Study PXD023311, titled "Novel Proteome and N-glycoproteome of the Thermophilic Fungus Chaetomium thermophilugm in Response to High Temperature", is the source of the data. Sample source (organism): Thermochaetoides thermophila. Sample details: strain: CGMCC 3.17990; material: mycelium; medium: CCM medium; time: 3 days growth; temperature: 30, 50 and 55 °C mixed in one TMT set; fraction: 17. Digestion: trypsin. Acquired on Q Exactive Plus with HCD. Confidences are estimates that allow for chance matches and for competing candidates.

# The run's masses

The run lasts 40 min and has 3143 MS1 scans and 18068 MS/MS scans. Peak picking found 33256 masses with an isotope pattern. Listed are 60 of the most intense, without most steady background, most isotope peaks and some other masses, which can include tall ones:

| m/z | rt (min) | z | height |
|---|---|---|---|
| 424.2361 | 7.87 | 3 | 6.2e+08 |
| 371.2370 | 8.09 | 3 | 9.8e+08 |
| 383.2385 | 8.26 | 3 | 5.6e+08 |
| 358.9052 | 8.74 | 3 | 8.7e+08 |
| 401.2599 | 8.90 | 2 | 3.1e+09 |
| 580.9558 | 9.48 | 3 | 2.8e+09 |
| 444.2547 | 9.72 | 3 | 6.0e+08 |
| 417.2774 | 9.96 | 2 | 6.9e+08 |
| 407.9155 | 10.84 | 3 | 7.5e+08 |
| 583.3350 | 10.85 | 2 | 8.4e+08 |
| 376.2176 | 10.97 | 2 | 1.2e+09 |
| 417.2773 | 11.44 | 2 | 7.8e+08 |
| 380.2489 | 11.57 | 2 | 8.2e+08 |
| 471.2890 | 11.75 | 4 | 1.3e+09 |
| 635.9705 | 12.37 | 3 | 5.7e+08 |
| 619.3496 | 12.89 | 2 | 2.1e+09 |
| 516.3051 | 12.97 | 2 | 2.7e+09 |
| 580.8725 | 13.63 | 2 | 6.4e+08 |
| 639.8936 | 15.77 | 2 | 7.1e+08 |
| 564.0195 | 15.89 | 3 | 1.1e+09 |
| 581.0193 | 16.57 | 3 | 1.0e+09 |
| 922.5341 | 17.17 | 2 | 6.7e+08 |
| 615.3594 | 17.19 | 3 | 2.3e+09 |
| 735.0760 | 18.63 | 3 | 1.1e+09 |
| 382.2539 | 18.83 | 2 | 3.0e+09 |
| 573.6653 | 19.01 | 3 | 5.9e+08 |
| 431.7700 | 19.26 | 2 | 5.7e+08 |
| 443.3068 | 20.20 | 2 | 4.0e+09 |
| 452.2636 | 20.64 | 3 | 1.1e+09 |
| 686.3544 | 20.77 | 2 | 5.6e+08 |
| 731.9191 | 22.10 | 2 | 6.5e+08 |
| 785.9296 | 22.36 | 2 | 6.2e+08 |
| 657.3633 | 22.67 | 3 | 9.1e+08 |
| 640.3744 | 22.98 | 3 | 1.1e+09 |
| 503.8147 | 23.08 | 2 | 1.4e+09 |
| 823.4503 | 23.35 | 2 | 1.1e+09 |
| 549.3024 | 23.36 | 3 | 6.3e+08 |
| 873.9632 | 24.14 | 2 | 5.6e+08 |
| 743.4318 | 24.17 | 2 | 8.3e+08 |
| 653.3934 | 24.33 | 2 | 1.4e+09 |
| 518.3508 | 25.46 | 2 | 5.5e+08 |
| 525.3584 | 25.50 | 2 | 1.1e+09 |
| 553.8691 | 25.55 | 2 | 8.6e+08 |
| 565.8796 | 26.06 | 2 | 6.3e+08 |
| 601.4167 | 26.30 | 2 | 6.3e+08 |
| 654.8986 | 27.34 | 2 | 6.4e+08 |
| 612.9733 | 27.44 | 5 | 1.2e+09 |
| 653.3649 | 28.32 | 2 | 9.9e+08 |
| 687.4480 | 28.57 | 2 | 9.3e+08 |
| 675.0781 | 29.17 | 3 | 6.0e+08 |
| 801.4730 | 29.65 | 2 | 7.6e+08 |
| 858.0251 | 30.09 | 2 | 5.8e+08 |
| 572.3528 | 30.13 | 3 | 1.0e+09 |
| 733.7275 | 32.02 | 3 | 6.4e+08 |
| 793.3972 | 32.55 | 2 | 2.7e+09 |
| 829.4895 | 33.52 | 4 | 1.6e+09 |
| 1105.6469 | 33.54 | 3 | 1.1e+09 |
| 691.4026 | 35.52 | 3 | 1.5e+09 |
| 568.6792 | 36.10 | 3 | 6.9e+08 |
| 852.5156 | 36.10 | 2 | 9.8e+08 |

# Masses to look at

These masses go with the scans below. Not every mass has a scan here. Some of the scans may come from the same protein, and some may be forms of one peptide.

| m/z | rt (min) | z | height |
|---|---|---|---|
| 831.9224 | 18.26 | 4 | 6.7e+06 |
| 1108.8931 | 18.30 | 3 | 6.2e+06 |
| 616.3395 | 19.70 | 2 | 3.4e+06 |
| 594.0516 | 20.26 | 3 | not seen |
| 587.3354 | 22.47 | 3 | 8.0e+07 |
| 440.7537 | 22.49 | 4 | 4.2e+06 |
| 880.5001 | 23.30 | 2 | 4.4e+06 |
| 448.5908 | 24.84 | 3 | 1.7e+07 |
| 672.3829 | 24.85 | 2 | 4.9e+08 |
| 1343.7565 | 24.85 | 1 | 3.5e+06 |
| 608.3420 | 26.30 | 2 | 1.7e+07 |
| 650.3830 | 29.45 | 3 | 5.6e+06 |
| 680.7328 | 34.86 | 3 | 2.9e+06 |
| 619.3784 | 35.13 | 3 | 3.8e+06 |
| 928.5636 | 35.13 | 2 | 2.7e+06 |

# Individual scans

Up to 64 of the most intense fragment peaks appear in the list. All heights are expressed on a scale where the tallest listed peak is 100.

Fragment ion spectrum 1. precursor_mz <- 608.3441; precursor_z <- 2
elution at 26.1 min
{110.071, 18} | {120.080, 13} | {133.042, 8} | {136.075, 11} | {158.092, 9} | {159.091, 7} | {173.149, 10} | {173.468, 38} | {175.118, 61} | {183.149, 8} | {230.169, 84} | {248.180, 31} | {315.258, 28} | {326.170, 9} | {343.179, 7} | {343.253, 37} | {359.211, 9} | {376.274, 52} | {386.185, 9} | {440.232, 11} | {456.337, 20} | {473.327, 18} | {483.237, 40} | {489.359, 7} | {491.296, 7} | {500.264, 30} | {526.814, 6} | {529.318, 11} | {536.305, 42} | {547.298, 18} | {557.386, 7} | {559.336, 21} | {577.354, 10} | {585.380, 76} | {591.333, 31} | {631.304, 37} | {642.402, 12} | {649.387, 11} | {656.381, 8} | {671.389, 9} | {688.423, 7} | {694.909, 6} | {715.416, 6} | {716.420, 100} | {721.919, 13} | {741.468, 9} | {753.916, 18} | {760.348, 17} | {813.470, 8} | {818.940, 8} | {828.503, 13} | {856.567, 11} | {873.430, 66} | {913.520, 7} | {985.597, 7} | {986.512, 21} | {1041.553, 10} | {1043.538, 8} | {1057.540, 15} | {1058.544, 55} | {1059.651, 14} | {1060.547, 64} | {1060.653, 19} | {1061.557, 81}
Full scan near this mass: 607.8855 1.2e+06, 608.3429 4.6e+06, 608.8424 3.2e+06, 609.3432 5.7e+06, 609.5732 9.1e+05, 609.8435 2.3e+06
Top hit: (+229.16)-ILEMPPMR
Estimated probability: 0.99
Source protein: Uncharacterized protein (CTHT_0052320, G0SDM6, Chaetomium thermophilum)
Peak annotations: 175.12 (y1 +R) | 500.26 (y4 +PPM) | 631.30 (y5 +M) | 760.35 (y6 +E) | 873.43 (y7 +L) | 343.25 (b1 +(+229.16)-I) | 456.34 (b2 +L) | 585.38 (b3 +E) | 716.42 (b4 +M) | 813.47 (b5 +P) | 158.09 (y1-NH3) | 386.19 (y3-NH3) | 483.24 (y4-NH3) | 315.26 (a1) | 557.39 (a3) | 688.42 (a4) | 230.17 (intact tag)

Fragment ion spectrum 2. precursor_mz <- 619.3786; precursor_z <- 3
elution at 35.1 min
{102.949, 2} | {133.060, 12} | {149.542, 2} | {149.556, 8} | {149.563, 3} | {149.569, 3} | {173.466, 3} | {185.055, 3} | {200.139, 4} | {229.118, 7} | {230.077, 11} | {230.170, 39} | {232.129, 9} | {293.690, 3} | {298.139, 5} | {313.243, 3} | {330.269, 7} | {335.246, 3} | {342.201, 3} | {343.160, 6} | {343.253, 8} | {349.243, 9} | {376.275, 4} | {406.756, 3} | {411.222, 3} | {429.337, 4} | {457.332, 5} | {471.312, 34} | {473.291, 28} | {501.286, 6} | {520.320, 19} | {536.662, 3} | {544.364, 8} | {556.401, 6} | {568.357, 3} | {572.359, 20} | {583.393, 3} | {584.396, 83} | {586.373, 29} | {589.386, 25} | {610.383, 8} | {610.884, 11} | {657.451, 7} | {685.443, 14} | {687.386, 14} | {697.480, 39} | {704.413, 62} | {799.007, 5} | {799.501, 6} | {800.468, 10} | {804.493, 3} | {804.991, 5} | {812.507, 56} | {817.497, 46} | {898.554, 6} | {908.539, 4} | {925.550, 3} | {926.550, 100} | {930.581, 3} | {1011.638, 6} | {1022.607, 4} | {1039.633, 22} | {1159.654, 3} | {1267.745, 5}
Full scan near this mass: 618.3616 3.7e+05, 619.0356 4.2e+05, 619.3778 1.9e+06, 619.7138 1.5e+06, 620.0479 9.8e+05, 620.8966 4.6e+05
Top hit: (+229.16)-IQLIDNLLDK(+229.16)VN
Estimated probability: 0.99
Source protein: Phosphoglycerate kinase (CTHT_0037370, G0S7X8, Chaetomium thermophilum)
Peak annotations: 133.06 (y1 +N) | 232.13 (y2 +V) | 589.39 (y3 +K(+229.16)) | 704.41 (y4 +D) | 817.50 (y5 +L) | 930.58 (y6 +L) | 1159.65 (y8 +DN) | 343.25 (b1 +(+229.16)-I) | 471.31 (b2 +Q) | 584.40 (b3 +L) | 697.48 (b4 +I) | 812.51 (b5 +D) | 926.55 (b6 +N) | 1039.63 (b7 +L) | 1267.75 (b9 +LD) | 572.36 (y3-NH3) | 687.39 (y4-NH3) | 800.47 (y5-NH3) | 908.54 (b6-H2O) | 1022.61 (b7-NH3) | 804.49 (b10-NH3 2+) | 556.40 (a3) | 898.55 (a6) | 1011.64 (a7) | 229.12 (int ID) | 230.08 (int DN) | 342.20 (int LID) | 343.16 (int IDN) | 429.34 (int K(+229.16)V-CO) | 457.33 (int K(+229.16)V) | 473.29 (int DK(+229.16)) | 586.37 (int LDK(+229.16)) | 685.44 (int LDK(+229.16)V) | 230.17 (intact tag) | 804.99 (b10-NH3 2+ iso1)

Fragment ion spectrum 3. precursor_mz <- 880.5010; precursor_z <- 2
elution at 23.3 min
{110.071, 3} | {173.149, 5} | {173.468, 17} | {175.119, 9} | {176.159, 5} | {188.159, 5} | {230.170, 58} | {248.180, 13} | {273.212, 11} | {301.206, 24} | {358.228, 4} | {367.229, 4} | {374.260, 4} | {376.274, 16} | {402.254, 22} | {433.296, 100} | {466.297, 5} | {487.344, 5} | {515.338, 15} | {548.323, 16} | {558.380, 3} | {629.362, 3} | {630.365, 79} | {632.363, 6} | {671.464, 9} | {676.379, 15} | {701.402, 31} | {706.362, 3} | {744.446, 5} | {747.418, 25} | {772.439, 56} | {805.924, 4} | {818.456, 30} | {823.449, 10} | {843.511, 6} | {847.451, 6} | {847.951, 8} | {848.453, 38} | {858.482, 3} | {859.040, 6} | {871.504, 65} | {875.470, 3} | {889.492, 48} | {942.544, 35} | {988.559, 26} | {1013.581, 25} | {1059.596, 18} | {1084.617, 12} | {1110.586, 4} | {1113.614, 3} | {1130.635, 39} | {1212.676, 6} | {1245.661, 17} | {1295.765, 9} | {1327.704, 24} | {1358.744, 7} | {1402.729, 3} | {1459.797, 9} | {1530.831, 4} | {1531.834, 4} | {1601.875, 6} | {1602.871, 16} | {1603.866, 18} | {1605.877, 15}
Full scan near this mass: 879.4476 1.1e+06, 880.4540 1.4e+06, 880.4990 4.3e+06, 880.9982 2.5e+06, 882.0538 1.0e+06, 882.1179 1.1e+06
Top hit: (+229.16)-ATLDAAVAAAQN(+0.98)GK(+229.16)
Estimated probability: 0.99
Source protein: Phosphoglycerate kinase (CTHT_0037370, G0S7X8, Chaetomium thermophilum)
Peak annotations: 376.27 (y1 +K(+229.16)) | 433.30 (y2 +G) | 548.32 (y3 +N(+0.98)) | 676.38 (y4 +Q) | 747.42 (y5 +A) | 818.46 (y6 +A) | 889.49 (y7 +A) | 988.56 (y8 +V) | 1059.60 (y9 +A) | 1130.64 (y10 +A) | 1245.66 (y11 +D) | 1358.74 (y12 +L) | 1459.80 (y13 +T) | 301.21 (b1 +(+229.16)-A) | 402.25 (b2 +T) | 515.34 (b3 +L) | 630.37 (b4 +D) | 701.40 (b5 +A) | 772.44 (b6 +A) | 871.50 (b7 +V) | 942.54 (b8 +A) | 1013.58 (b9 +A) | 1084.62 (b10 +A) | 1212.68 (b11 +Q) | 1327.70 (b12 +N(+0.98)) | 1113.61 (y10-NH3) | 273.21 (a1) | 374.26 (a2) | 487.34 (a3) | 744.45 (a6) | 843.51 (a7) | 230.17 (intact tag)

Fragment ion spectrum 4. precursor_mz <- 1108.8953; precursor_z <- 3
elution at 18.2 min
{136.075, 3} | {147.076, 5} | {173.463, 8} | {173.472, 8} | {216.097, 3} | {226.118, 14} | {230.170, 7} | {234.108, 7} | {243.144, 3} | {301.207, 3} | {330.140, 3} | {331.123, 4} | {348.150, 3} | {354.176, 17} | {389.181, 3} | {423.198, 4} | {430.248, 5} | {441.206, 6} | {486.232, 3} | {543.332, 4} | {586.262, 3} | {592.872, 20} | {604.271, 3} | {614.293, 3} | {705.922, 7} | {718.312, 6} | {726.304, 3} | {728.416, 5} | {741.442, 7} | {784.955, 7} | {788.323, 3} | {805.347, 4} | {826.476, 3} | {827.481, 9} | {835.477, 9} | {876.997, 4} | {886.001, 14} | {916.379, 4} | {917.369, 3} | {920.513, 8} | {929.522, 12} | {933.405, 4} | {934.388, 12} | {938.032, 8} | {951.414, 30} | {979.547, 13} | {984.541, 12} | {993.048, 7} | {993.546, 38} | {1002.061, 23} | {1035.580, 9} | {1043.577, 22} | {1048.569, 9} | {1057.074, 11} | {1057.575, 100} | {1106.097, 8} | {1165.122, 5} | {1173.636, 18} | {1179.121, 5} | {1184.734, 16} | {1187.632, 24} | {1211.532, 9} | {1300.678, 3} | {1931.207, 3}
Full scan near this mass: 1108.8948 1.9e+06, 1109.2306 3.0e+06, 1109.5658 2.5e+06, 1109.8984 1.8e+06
Top hit: (+229.16)-AELGQVK(+229.16)PEASTTSQQPYPQQSYNSQ
Estimated probability: 0.99
Source protein: MARVEL domain-containing protein (CTHT_0037710, G0S864, Chaetomium thermophilum)
Peak annotations: 147.08 (y1 +Q) | 234.11 (y2 +S) | 348.15 (y3 +N) | 726.30 (y6 +QSY) | 951.41 (y8 +PQ) | 1211.53 (y10 +PY) | 301.21 (b1 +(+229.16)-A) | 430.25 (b2 +E) | 543.33 (b3 +L) | 728.42 (b5 +GQ) | 827.48 (b6 +V) | 1184.73 (b7 +K(+229.16)) | 592.87 (b7 2+) | 705.92 (b9 2+ +PE) | 741.44 (b10 2+ +A) | 784.96 (b11 2+ +S) | 835.48 (b12 2+ +T) | 886.00 (b13 2+ +T) | 929.52 (b14 2+ +S) | 993.55 (b15 2+ +Q) | 1057.58 (b16 2+ +Q) | 1106.10 (b17 2+ +P) | 1187.63 (b18 2+ +Y) | 216.10 (y2-H2O) | 330.14 (y3-H2O) | 331.12 (y3-NH3) | 933.41 (y8-H2O) | 934.39 (y8-NH3) | 826.48 (b12-H2O 2+) | 877.00 (b13-H2O 2+) | 920.51 (b14-H2O 2+) | 984.54 (b15-H2O 2+) | 1048.57 (b16-H2O 2+) | 1179.12 (b18-NH3 2+) | 226.12 (int QP) | 354.18 (int QQP) | 389.18 (int QPY) | 441.21 (int SQQP) | 486.23 (int QPYP) | 604.27 (int PQQSY) | 614.29 (int PYPQQ) | 718.31 (int PQQSYN) | 136.08 (Y immonium) | 230.17 (intact tag)

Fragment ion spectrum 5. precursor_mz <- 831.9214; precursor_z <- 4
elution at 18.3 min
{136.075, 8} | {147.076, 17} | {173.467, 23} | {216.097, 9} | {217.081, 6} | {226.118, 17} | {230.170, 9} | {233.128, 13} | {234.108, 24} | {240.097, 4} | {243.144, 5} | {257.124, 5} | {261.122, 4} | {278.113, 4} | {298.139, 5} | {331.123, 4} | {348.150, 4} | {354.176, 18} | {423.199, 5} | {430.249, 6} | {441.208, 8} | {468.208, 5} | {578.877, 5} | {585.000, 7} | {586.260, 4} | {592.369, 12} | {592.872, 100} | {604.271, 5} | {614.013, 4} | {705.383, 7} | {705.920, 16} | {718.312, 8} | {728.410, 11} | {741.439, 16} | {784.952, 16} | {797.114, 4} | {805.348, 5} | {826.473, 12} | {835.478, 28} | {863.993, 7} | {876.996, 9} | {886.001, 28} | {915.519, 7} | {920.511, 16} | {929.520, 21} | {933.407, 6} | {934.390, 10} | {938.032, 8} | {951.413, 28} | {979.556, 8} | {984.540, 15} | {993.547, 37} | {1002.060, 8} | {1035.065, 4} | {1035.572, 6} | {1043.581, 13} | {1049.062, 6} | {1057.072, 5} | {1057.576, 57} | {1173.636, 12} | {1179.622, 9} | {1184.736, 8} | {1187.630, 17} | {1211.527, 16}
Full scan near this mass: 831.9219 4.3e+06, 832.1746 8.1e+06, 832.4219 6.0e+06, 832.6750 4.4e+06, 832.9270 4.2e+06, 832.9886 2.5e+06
Same neutral mass as scan 4, in a different charge state and at about the same time. The peaks in common include scan 4's b15 2+, b16 2+, b18 2+, y1, y2, y3, y8 and y10.
Top hit: (+229.16)-AELGQVK(+229.16)PEASTTSQQPYPQQSYNSQ
Estimated probability: 0.99
Source protein: MARVEL domain-containing protein (CTHT_0037710, G0S864, Chaetomium thermophilum)
Peak annotations: 147.08 (y1 +Q) | 234.11 (y2 +S) | 348.15 (y3 +N) | 951.41 (y8) | 1211.53 (y10 +PY) | 430.25 (b2 +(+229.16)-AE) | 728.41 (b5 +LGQ) | 1184.74 (b7 +VK(+229.16)) | 592.87 (b7 2+) | 705.92 (b9 2+ +PE) | 741.44 (b10 2+ +A) | 784.95 (b11 2+ +S) | 835.48 (b12 2+ +T) | 886.00 (b13 2+ +T) | 929.52 (b14 2+ +S) | 993.55 (b15 2+ +Q) | 1057.58 (b16 2+ +Q) | 1187.63 (b18 2+ +PY) | 216.10 (y2-H2O) | 217.08 (y2-NH3) | 331.12 (y3-NH3) | 933.41 (y8-H2O) | 934.39 (y8-NH3) | 826.47 (b12-H2O 2+) | 877.00 (b13-H2O 2+) | 920.51 (b14-H2O 2+) | 984.54 (b15-H2O 2+) | 1049.06 (b16-NH3 2+) | 226.12 (int QP) | 233.13 (int PY-CO) | 257.12 (int QQ) | 261.12 (int PY) | 278.11 (int YN) | 298.14 (int PEA) | 354.18 (int QQP) | 441.21 (int SQQP) | 604.27 (int PQQSY) | 718.31 (int PQQSYN) | 136.08 (Y immonium) | 230.17 (intact tag)

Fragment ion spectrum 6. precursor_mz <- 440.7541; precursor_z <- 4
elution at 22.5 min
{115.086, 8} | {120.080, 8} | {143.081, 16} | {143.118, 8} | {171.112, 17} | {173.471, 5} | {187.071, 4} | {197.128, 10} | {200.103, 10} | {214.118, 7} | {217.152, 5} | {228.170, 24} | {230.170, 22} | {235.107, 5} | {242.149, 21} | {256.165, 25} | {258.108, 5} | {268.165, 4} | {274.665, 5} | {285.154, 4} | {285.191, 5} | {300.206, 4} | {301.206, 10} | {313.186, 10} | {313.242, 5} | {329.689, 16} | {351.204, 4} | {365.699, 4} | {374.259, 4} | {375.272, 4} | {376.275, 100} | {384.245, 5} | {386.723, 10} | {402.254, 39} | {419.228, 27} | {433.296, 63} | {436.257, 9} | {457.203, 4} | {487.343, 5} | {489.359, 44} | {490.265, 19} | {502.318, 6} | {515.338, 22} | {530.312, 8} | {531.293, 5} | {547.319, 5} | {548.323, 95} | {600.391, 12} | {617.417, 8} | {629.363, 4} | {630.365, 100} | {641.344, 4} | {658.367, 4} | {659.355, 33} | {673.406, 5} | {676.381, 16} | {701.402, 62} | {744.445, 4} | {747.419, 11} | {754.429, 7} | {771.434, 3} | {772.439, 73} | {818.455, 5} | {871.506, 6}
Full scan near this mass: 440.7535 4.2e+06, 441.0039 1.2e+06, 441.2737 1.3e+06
Same neutral mass as scan 3, at another charge. Recurring here: that scan's b6, b7, y1, y2, y3, y4, y5 and y6.
Top hit: (+229.16)-ATLDAAVAAAQN(+0.98)GK(+229.16)
Estimated probability: 0.99
Source protein: Phosphoglycerate kinase (CTHT_0037370, G0S7X8, Chaetomium thermophilum)
Peak annotations: 376.28 (y1 +K(+229.16)) | 433.30 (y2 +G) | 217.15 (y2 2+) | 548.32 (y3 +N(+0.98)) | 274.67 (y3 2+) | 676.38 (y4 +Q) | 747.42 (y5 +A) | 818.46 (y6 +A) | 301.21 (b1 +(+229.16)-A) | 402.25 (b2 +T) | 515.34 (b3 +L) | 630.37 (b4 +D) | 701.40 (b5 +A) | 772.44 (b6 +A) | 871.51 (b7 +V) | 530.31 (y3-H2O) | 531.29 (y3-NH3) | 658.37 (y4-H2O) | 659.36 (y4-NH3) | 365.70 (y5-NH3 2+) | 384.25 (b2-H2O) | 754.43 (b6-H2O) | 374.26 (a2) | 487.34 (a3) | 673.41 (a5) | 744.45 (a6) | 115.09 (int AA-CO) | 143.08 (int AA) | 143.12 (int AV-CO) | 171.11 (int AV) | 187.07 (int DA) | 200.10 (int AQ) | 214.12 (int AAA) | 242.15 (int AAV) | 258.11 (int DAA) | 313.19 (int AAVA) | 230.17 (intact tag)

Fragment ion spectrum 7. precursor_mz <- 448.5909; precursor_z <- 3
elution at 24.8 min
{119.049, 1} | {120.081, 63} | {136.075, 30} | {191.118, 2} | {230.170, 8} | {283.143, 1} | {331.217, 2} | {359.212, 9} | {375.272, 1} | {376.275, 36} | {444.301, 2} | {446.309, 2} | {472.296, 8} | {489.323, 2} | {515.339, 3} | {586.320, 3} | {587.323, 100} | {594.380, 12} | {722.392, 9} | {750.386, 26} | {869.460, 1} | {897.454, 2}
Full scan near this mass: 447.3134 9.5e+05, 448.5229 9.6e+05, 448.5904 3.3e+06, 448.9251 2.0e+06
Top hit: (+229.16)-ELDYFAK(+229.16)
Estimated probability: 0.99
Source protein: Phosphoglycerate kinase (CTHT_0037370, G0S7X8, Chaetomium thermophilum)
Peak annotations: 376.28 (y1 +K(+229.16)) | 594.38 (y3 +FA) | 359.21 (b1 +(+229.16)-E) | 472.30 (b2 +L) | 587.32 (b3 +D) | 750.39 (b4 +Y) | 897.45 (b5 +F) | 331.22 (a1) | 444.30 (a2) | 722.39 (a4) | 869.46 (a5) | 120.08 (F immonium) | 136.08 (Y immonium) | 230.17 (intact tag)

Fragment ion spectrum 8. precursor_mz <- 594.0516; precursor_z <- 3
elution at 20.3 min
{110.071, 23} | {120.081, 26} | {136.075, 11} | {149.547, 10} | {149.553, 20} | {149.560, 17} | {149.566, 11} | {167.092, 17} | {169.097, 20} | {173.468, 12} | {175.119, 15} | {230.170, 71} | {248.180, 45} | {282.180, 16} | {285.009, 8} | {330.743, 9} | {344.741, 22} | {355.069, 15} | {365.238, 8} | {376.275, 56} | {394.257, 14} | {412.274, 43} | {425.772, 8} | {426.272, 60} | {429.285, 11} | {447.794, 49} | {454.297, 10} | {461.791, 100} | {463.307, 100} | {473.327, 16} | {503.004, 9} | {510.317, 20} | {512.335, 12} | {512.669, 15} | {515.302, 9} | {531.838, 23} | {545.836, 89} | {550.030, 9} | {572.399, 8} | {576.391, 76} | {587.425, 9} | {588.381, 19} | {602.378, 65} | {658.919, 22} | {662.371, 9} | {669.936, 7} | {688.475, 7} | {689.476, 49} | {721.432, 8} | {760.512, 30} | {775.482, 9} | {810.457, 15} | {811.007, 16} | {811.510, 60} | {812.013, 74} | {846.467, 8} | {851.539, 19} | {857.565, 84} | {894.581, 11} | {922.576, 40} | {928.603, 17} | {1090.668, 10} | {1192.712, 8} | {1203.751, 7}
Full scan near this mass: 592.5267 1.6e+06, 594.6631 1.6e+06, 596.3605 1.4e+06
Top hit: (+229.16)-K(+229.16)TYAPALLSK(+229.16) selected as M+1
Estimated probability: 0.99
Source protein: Hedgehog receptor-like protein (CTHT_0043300, G0SAS3, Chaetomium thermophilum)
Peak annotations: 376.28 (y1 +K(+229.16)) | 463.31 (y2 +S) | 576.39 (y3 +L) | 689.48 (y4 +L) | 760.51 (y5 +A) | 857.57 (y6 +P) | 429.29 (y6 2+) | 928.60 (y7 +A) | 1192.71 (y9 +TY) | 587.43 (b1 +(+229.16)-K(+229.16)) | 688.48 (b2 +T) | 344.74 (b2 2+) | 851.54 (b3 +Y) | 426.27 (b3 2+) | 922.58 (b4 +A) | 461.79 (b4 2+) | 510.32 (b5 2+ +P) | 1090.67 (b6 +A) | 545.84 (b6 2+) | 1203.75 (b7 +L) | 602.38 (b7 2+) | 658.92 (b8 2+ +L) | 894.58 (a4) | 169.10 (int AP) | 282.18 (int PAL) | 136.08 (Y immonium) | 230.17 (intact tag)

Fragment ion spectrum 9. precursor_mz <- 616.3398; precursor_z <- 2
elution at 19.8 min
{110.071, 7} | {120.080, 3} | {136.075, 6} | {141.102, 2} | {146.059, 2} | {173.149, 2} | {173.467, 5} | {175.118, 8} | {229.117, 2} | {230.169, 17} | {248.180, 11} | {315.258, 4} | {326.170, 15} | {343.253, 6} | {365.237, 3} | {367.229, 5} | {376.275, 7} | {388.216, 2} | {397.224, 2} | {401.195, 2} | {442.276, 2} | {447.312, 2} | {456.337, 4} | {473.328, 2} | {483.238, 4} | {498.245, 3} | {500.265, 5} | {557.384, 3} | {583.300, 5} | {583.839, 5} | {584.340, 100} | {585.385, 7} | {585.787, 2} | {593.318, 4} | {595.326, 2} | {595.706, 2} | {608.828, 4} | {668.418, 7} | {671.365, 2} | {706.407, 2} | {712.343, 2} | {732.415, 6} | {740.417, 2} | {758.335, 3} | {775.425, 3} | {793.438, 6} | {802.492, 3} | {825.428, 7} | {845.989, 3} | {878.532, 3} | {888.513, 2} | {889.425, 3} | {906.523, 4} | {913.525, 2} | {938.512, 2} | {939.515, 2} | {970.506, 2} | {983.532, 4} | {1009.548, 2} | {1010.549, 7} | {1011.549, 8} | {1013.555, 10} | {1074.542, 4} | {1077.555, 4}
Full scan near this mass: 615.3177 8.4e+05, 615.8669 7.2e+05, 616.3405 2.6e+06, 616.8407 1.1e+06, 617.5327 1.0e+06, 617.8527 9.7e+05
Relative to scan 1, this peptide measures about 15.99 Da heavier. The peaks in common include that scan's b1, b2, b3, y1 and y4. Shifted by that mass: scan 1's b4 to 732.42, y7 to 889.43.
Top hit: (+229.16)-ILEM(+15.99)PPMR
Estimated probability: 0.90
Source protein: Uncharacterized protein (CTHT_0052320, G0SDM6, Chaetomium thermophilum)
Peak annotations: 175.12 (y1 +R) | 500.27 (y4 +PPM) | 889.43 (y7 +LEM(+15.99)) | 343.25 (b1 +(+229.16)-I) | 456.34 (b2 +L) | 585.39 (b3 +E) | 732.42 (b4 +M(+15.99)) | 483.24 (y4-NH3) | 583.30 (y5-CH4SO) | 712.34 (y6-CH4SO) | 758.34 (y6-H2O) | 825.43 (y7-CH4SO) | 668.42 (b4-CH4SO) | 315.26 (a1) | 557.38 (a3) | 584.34 (prec-CH4SO 2+) | 230.17 (intact tag)

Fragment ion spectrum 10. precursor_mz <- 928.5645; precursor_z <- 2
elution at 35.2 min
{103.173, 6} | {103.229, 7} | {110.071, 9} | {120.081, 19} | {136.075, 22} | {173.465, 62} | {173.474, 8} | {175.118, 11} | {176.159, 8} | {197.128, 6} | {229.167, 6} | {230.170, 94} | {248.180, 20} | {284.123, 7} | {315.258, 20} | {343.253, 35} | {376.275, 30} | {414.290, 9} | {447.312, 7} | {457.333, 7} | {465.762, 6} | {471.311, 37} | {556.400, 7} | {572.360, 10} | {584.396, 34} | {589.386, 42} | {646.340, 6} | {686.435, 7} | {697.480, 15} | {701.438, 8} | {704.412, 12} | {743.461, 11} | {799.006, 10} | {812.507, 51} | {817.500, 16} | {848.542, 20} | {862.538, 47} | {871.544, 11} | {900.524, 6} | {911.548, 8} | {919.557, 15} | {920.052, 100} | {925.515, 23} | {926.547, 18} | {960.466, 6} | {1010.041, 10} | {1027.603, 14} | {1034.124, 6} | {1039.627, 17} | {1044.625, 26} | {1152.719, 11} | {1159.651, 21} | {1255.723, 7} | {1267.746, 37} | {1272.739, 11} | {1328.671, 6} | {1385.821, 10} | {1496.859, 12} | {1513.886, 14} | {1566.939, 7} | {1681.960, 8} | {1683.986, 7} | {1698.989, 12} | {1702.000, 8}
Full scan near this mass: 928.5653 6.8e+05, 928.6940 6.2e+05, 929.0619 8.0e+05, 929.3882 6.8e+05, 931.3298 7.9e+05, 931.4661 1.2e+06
The same neutral mass as scan 2, at another charge and at about the same time. Shared peaks include that scan's b5, b6, b7, b9, y3, y4, y5 and y8.
Top hit: (+229.16)-IQLIDNLLDK(+229.16)VN
Estimated probability: 0.99
Source protein: Phosphoglycerate kinase (CTHT_0037370, G0S7X8, Chaetomium thermophilum)
Peak annotations: 589.39 (y3 +K(+229.16)VN) | 704.41 (y4 +D) | 817.50 (y5 +L) | 1044.63 (y7 +NL) | 1159.65 (y8 +D) | 1272.74 (y9 +I) | 1385.82 (y10 +L) | 1513.89 (y11 +Q) | 343.25 (b1 +(+229.16)-I) | 471.31 (b2 +Q) | 584.40 (b3 +L) | 697.48 (b4 +I) | 812.51 (b5 +D) | 926.55 (b6 +N) | 1039.63 (b7 +L) | 1152.72 (b8 +L) | 1267.75 (b9 +D) | 862.54 (b11 2+ +K(+229.16)V) | 572.36 (y3-NH3) | 1027.60 (y7-NH3) | 1496.86 (y11-NH3) | 315.26 (a1) | 556.40 (a3) | 919.56 (prec-H2O 2+) | 920.05 (prec-NH3 2+) | 457.33 (int K(+229.16)V) | 230.17 (intact tag)

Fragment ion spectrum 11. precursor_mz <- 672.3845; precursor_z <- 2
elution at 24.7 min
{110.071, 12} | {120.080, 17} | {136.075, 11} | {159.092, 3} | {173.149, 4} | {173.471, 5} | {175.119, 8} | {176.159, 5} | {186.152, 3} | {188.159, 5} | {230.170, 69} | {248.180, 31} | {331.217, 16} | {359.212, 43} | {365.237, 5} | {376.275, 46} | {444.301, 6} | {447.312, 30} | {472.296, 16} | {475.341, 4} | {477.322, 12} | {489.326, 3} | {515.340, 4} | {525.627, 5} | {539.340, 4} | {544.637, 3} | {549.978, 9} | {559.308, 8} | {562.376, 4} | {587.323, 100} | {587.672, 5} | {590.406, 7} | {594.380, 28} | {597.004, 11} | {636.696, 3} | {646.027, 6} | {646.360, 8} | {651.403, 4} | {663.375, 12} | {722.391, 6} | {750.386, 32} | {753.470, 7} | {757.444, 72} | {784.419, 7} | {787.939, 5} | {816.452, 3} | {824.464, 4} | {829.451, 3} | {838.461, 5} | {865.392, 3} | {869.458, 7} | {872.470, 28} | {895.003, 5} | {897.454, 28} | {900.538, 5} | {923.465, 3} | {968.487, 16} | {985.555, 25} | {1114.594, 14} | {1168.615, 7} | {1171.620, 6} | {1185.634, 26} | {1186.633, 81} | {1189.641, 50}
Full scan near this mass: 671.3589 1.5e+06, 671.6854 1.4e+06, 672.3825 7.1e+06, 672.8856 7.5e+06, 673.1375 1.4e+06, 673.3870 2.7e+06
The same neutral mass as scan 7, in a different charge state and at about the same time. Shared peaks include that scan's b1, b2, b3, b4, b5, y1 and y3.
Top hit: (+229.16)-ELDYFAK(+229.16)
Estimated probability: 0.99
Source protein: Phosphoglycerate kinase (CTHT_0037370, G0S7X8, Chaetomium thermophilum)
Peak annotations: 376.28 (y1 +K(+229.16)) | 447.31 (y2 +A) | 594.38 (y3 +F) | 757.44 (y4 +Y) | 872.47 (y5 +D) | 985.56 (y6 +L) | 359.21 (b1 +(+229.16)-E) | 472.30 (b2 +L) | 587.32 (b3 +D) | 750.39 (b4 +Y) | 897.45 (b5 +F) | 968.49 (b6 +A) | 331.22 (a1) | 444.30 (a2) | 722.39 (a4) | 869.46 (a5) | 663.38 (prec-H2O 2+) | 120.08 (F immonium) | 136.08 (Y immonium) | 230.17 (intact tag)

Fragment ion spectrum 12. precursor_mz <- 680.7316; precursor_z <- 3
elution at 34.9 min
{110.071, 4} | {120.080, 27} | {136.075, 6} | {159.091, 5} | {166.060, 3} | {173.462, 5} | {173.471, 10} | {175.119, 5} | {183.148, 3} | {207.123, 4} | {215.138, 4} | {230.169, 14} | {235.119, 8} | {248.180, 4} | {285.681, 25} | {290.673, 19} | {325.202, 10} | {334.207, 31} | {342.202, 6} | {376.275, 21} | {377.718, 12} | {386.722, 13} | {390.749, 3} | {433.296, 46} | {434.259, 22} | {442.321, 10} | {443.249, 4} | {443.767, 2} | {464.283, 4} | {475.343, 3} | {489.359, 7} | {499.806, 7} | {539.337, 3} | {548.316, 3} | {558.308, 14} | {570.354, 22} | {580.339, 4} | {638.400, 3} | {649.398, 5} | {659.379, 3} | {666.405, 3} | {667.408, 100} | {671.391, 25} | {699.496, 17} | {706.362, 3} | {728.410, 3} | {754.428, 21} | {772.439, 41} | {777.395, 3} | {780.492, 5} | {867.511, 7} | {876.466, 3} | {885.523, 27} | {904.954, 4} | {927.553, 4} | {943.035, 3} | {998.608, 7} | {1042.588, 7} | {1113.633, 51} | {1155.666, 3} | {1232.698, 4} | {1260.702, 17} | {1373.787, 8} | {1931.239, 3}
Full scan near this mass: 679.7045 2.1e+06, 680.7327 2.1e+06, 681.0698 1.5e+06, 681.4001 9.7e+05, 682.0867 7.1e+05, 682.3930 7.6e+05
Top hit: (+229.16)-DGGVLTILDFLPHGK(+229.16)
Estimated probability: 0.99
Source protein: Methyltransferase type 12 domain-containing protein (CTHT_0011620, G0S0X9, Chaetomium thermophilum)
Peak annotations: 376.28 (y1 +K(+229.16)) | 433.30 (y2 +G) | 570.35 (y3 +H) | 285.68 (y3 2+) | 667.41 (y4 +P) | 334.21 (y4 2+) | 780.49 (y5 +L) | 390.75 (y5 2+) | 927.55 (y6 +F) | 464.28 (y6 2+) | 1042.59 (y7 +D) | 1155.67 (y8 +L) | 558.31 (b4) | 671.39 (b5 +L) | 772.44 (b6 +T) | 885.52 (b7 +I) | 998.61 (b8 +L) | 1113.63 (b9 +D) | 1260.70 (b10 +F) | 1373.79 (b11 +L) | 649.40 (y4-H2O) | 754.43 (b6-H2O) | 867.51 (b7-H2O) | 207.12 (int PH-CO) | 215.14 (int LT) | 235.12 (int PH) | 342.20 (int ILD) | 443.25 (int TILD) | 110.07 (H immonium) | 120.08 (F immonium) | 230.17 (intact tag)

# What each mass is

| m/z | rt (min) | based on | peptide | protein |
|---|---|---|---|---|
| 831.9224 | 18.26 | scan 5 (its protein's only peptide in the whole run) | (+229.16)-AELGQVK(+229.16)PEASTTSQQPYPQQSYNSQ | MARVEL domain-containing protein (G0S864) (rests on one peptide) |
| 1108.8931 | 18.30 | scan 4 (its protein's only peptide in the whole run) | (+229.16)-AELGQVK(+229.16)PEASTTSQQPYPQQSYNSQ | MARVEL domain-containing protein (G0S864) (rests on one peptide) |
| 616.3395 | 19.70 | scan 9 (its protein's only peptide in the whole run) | (+229.16)-ILEM(+15.99)PPMR | Uncharacterized protein (G0SDM6) (rests on one peptide) |
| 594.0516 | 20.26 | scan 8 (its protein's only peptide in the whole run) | (+229.16)-K(+229.16)TYAPALLSK(+229.16) selected as M+1 | Hedgehog receptor-like protein (G0SAS3) (rests on one peptide) |
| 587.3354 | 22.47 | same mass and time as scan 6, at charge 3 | (+229.16)-ATLDAAVAAAQN(+0.98)GK(+229.16) | Phosphoglycerate kinase (G0S7X8) |
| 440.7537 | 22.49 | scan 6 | (+229.16)-ATLDAAVAAAQN(+0.98)GK(+229.16) | Phosphoglycerate kinase (G0S7X8) |
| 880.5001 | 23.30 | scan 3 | (+229.16)-ATLDAAVAAAQN(+0.98)GK(+229.16) | Phosphoglycerate kinase (G0S7X8) |
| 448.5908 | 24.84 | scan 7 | (+229.16)-ELDYFAK(+229.16) | Phosphoglycerate kinase (G0S7X8) |
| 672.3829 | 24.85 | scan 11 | (+229.16)-ELDYFAK(+229.16) | Phosphoglycerate kinase (G0S7X8) |
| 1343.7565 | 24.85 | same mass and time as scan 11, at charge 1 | (+229.16)-ELDYFAK(+229.16) | Phosphoglycerate kinase (G0S7X8) |
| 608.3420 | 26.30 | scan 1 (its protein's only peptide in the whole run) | (+229.16)-ILEMPPMR | Uncharacterized protein (G0SDM6) (rests on one peptide) |
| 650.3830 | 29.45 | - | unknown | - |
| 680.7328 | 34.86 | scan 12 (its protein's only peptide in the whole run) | (+229.16)-DGGVLTILDFLPHGK(+229.16) | Methyltransferase type 12 domain-containing protein (G0S0X9) (rests on one peptide) |
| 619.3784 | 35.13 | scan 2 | (+229.16)-IQLIDNLLDK(+229.16)VN | Phosphoglycerate kinase (G0S7X8) |
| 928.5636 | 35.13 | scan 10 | (+229.16)-IQLIDNLLDK(+229.16)VN | Phosphoglycerate kinase (G0S7X8) |

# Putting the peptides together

- Scans 2, 3, 6, 7, 10 and 11: 3 peptides of Phosphoglycerate kinase (CTHT_0037370, G0S7X8, Chaetomium thermophilum). These scans cover residues 193-199, 221-232 and 354-367 of its 418 residues.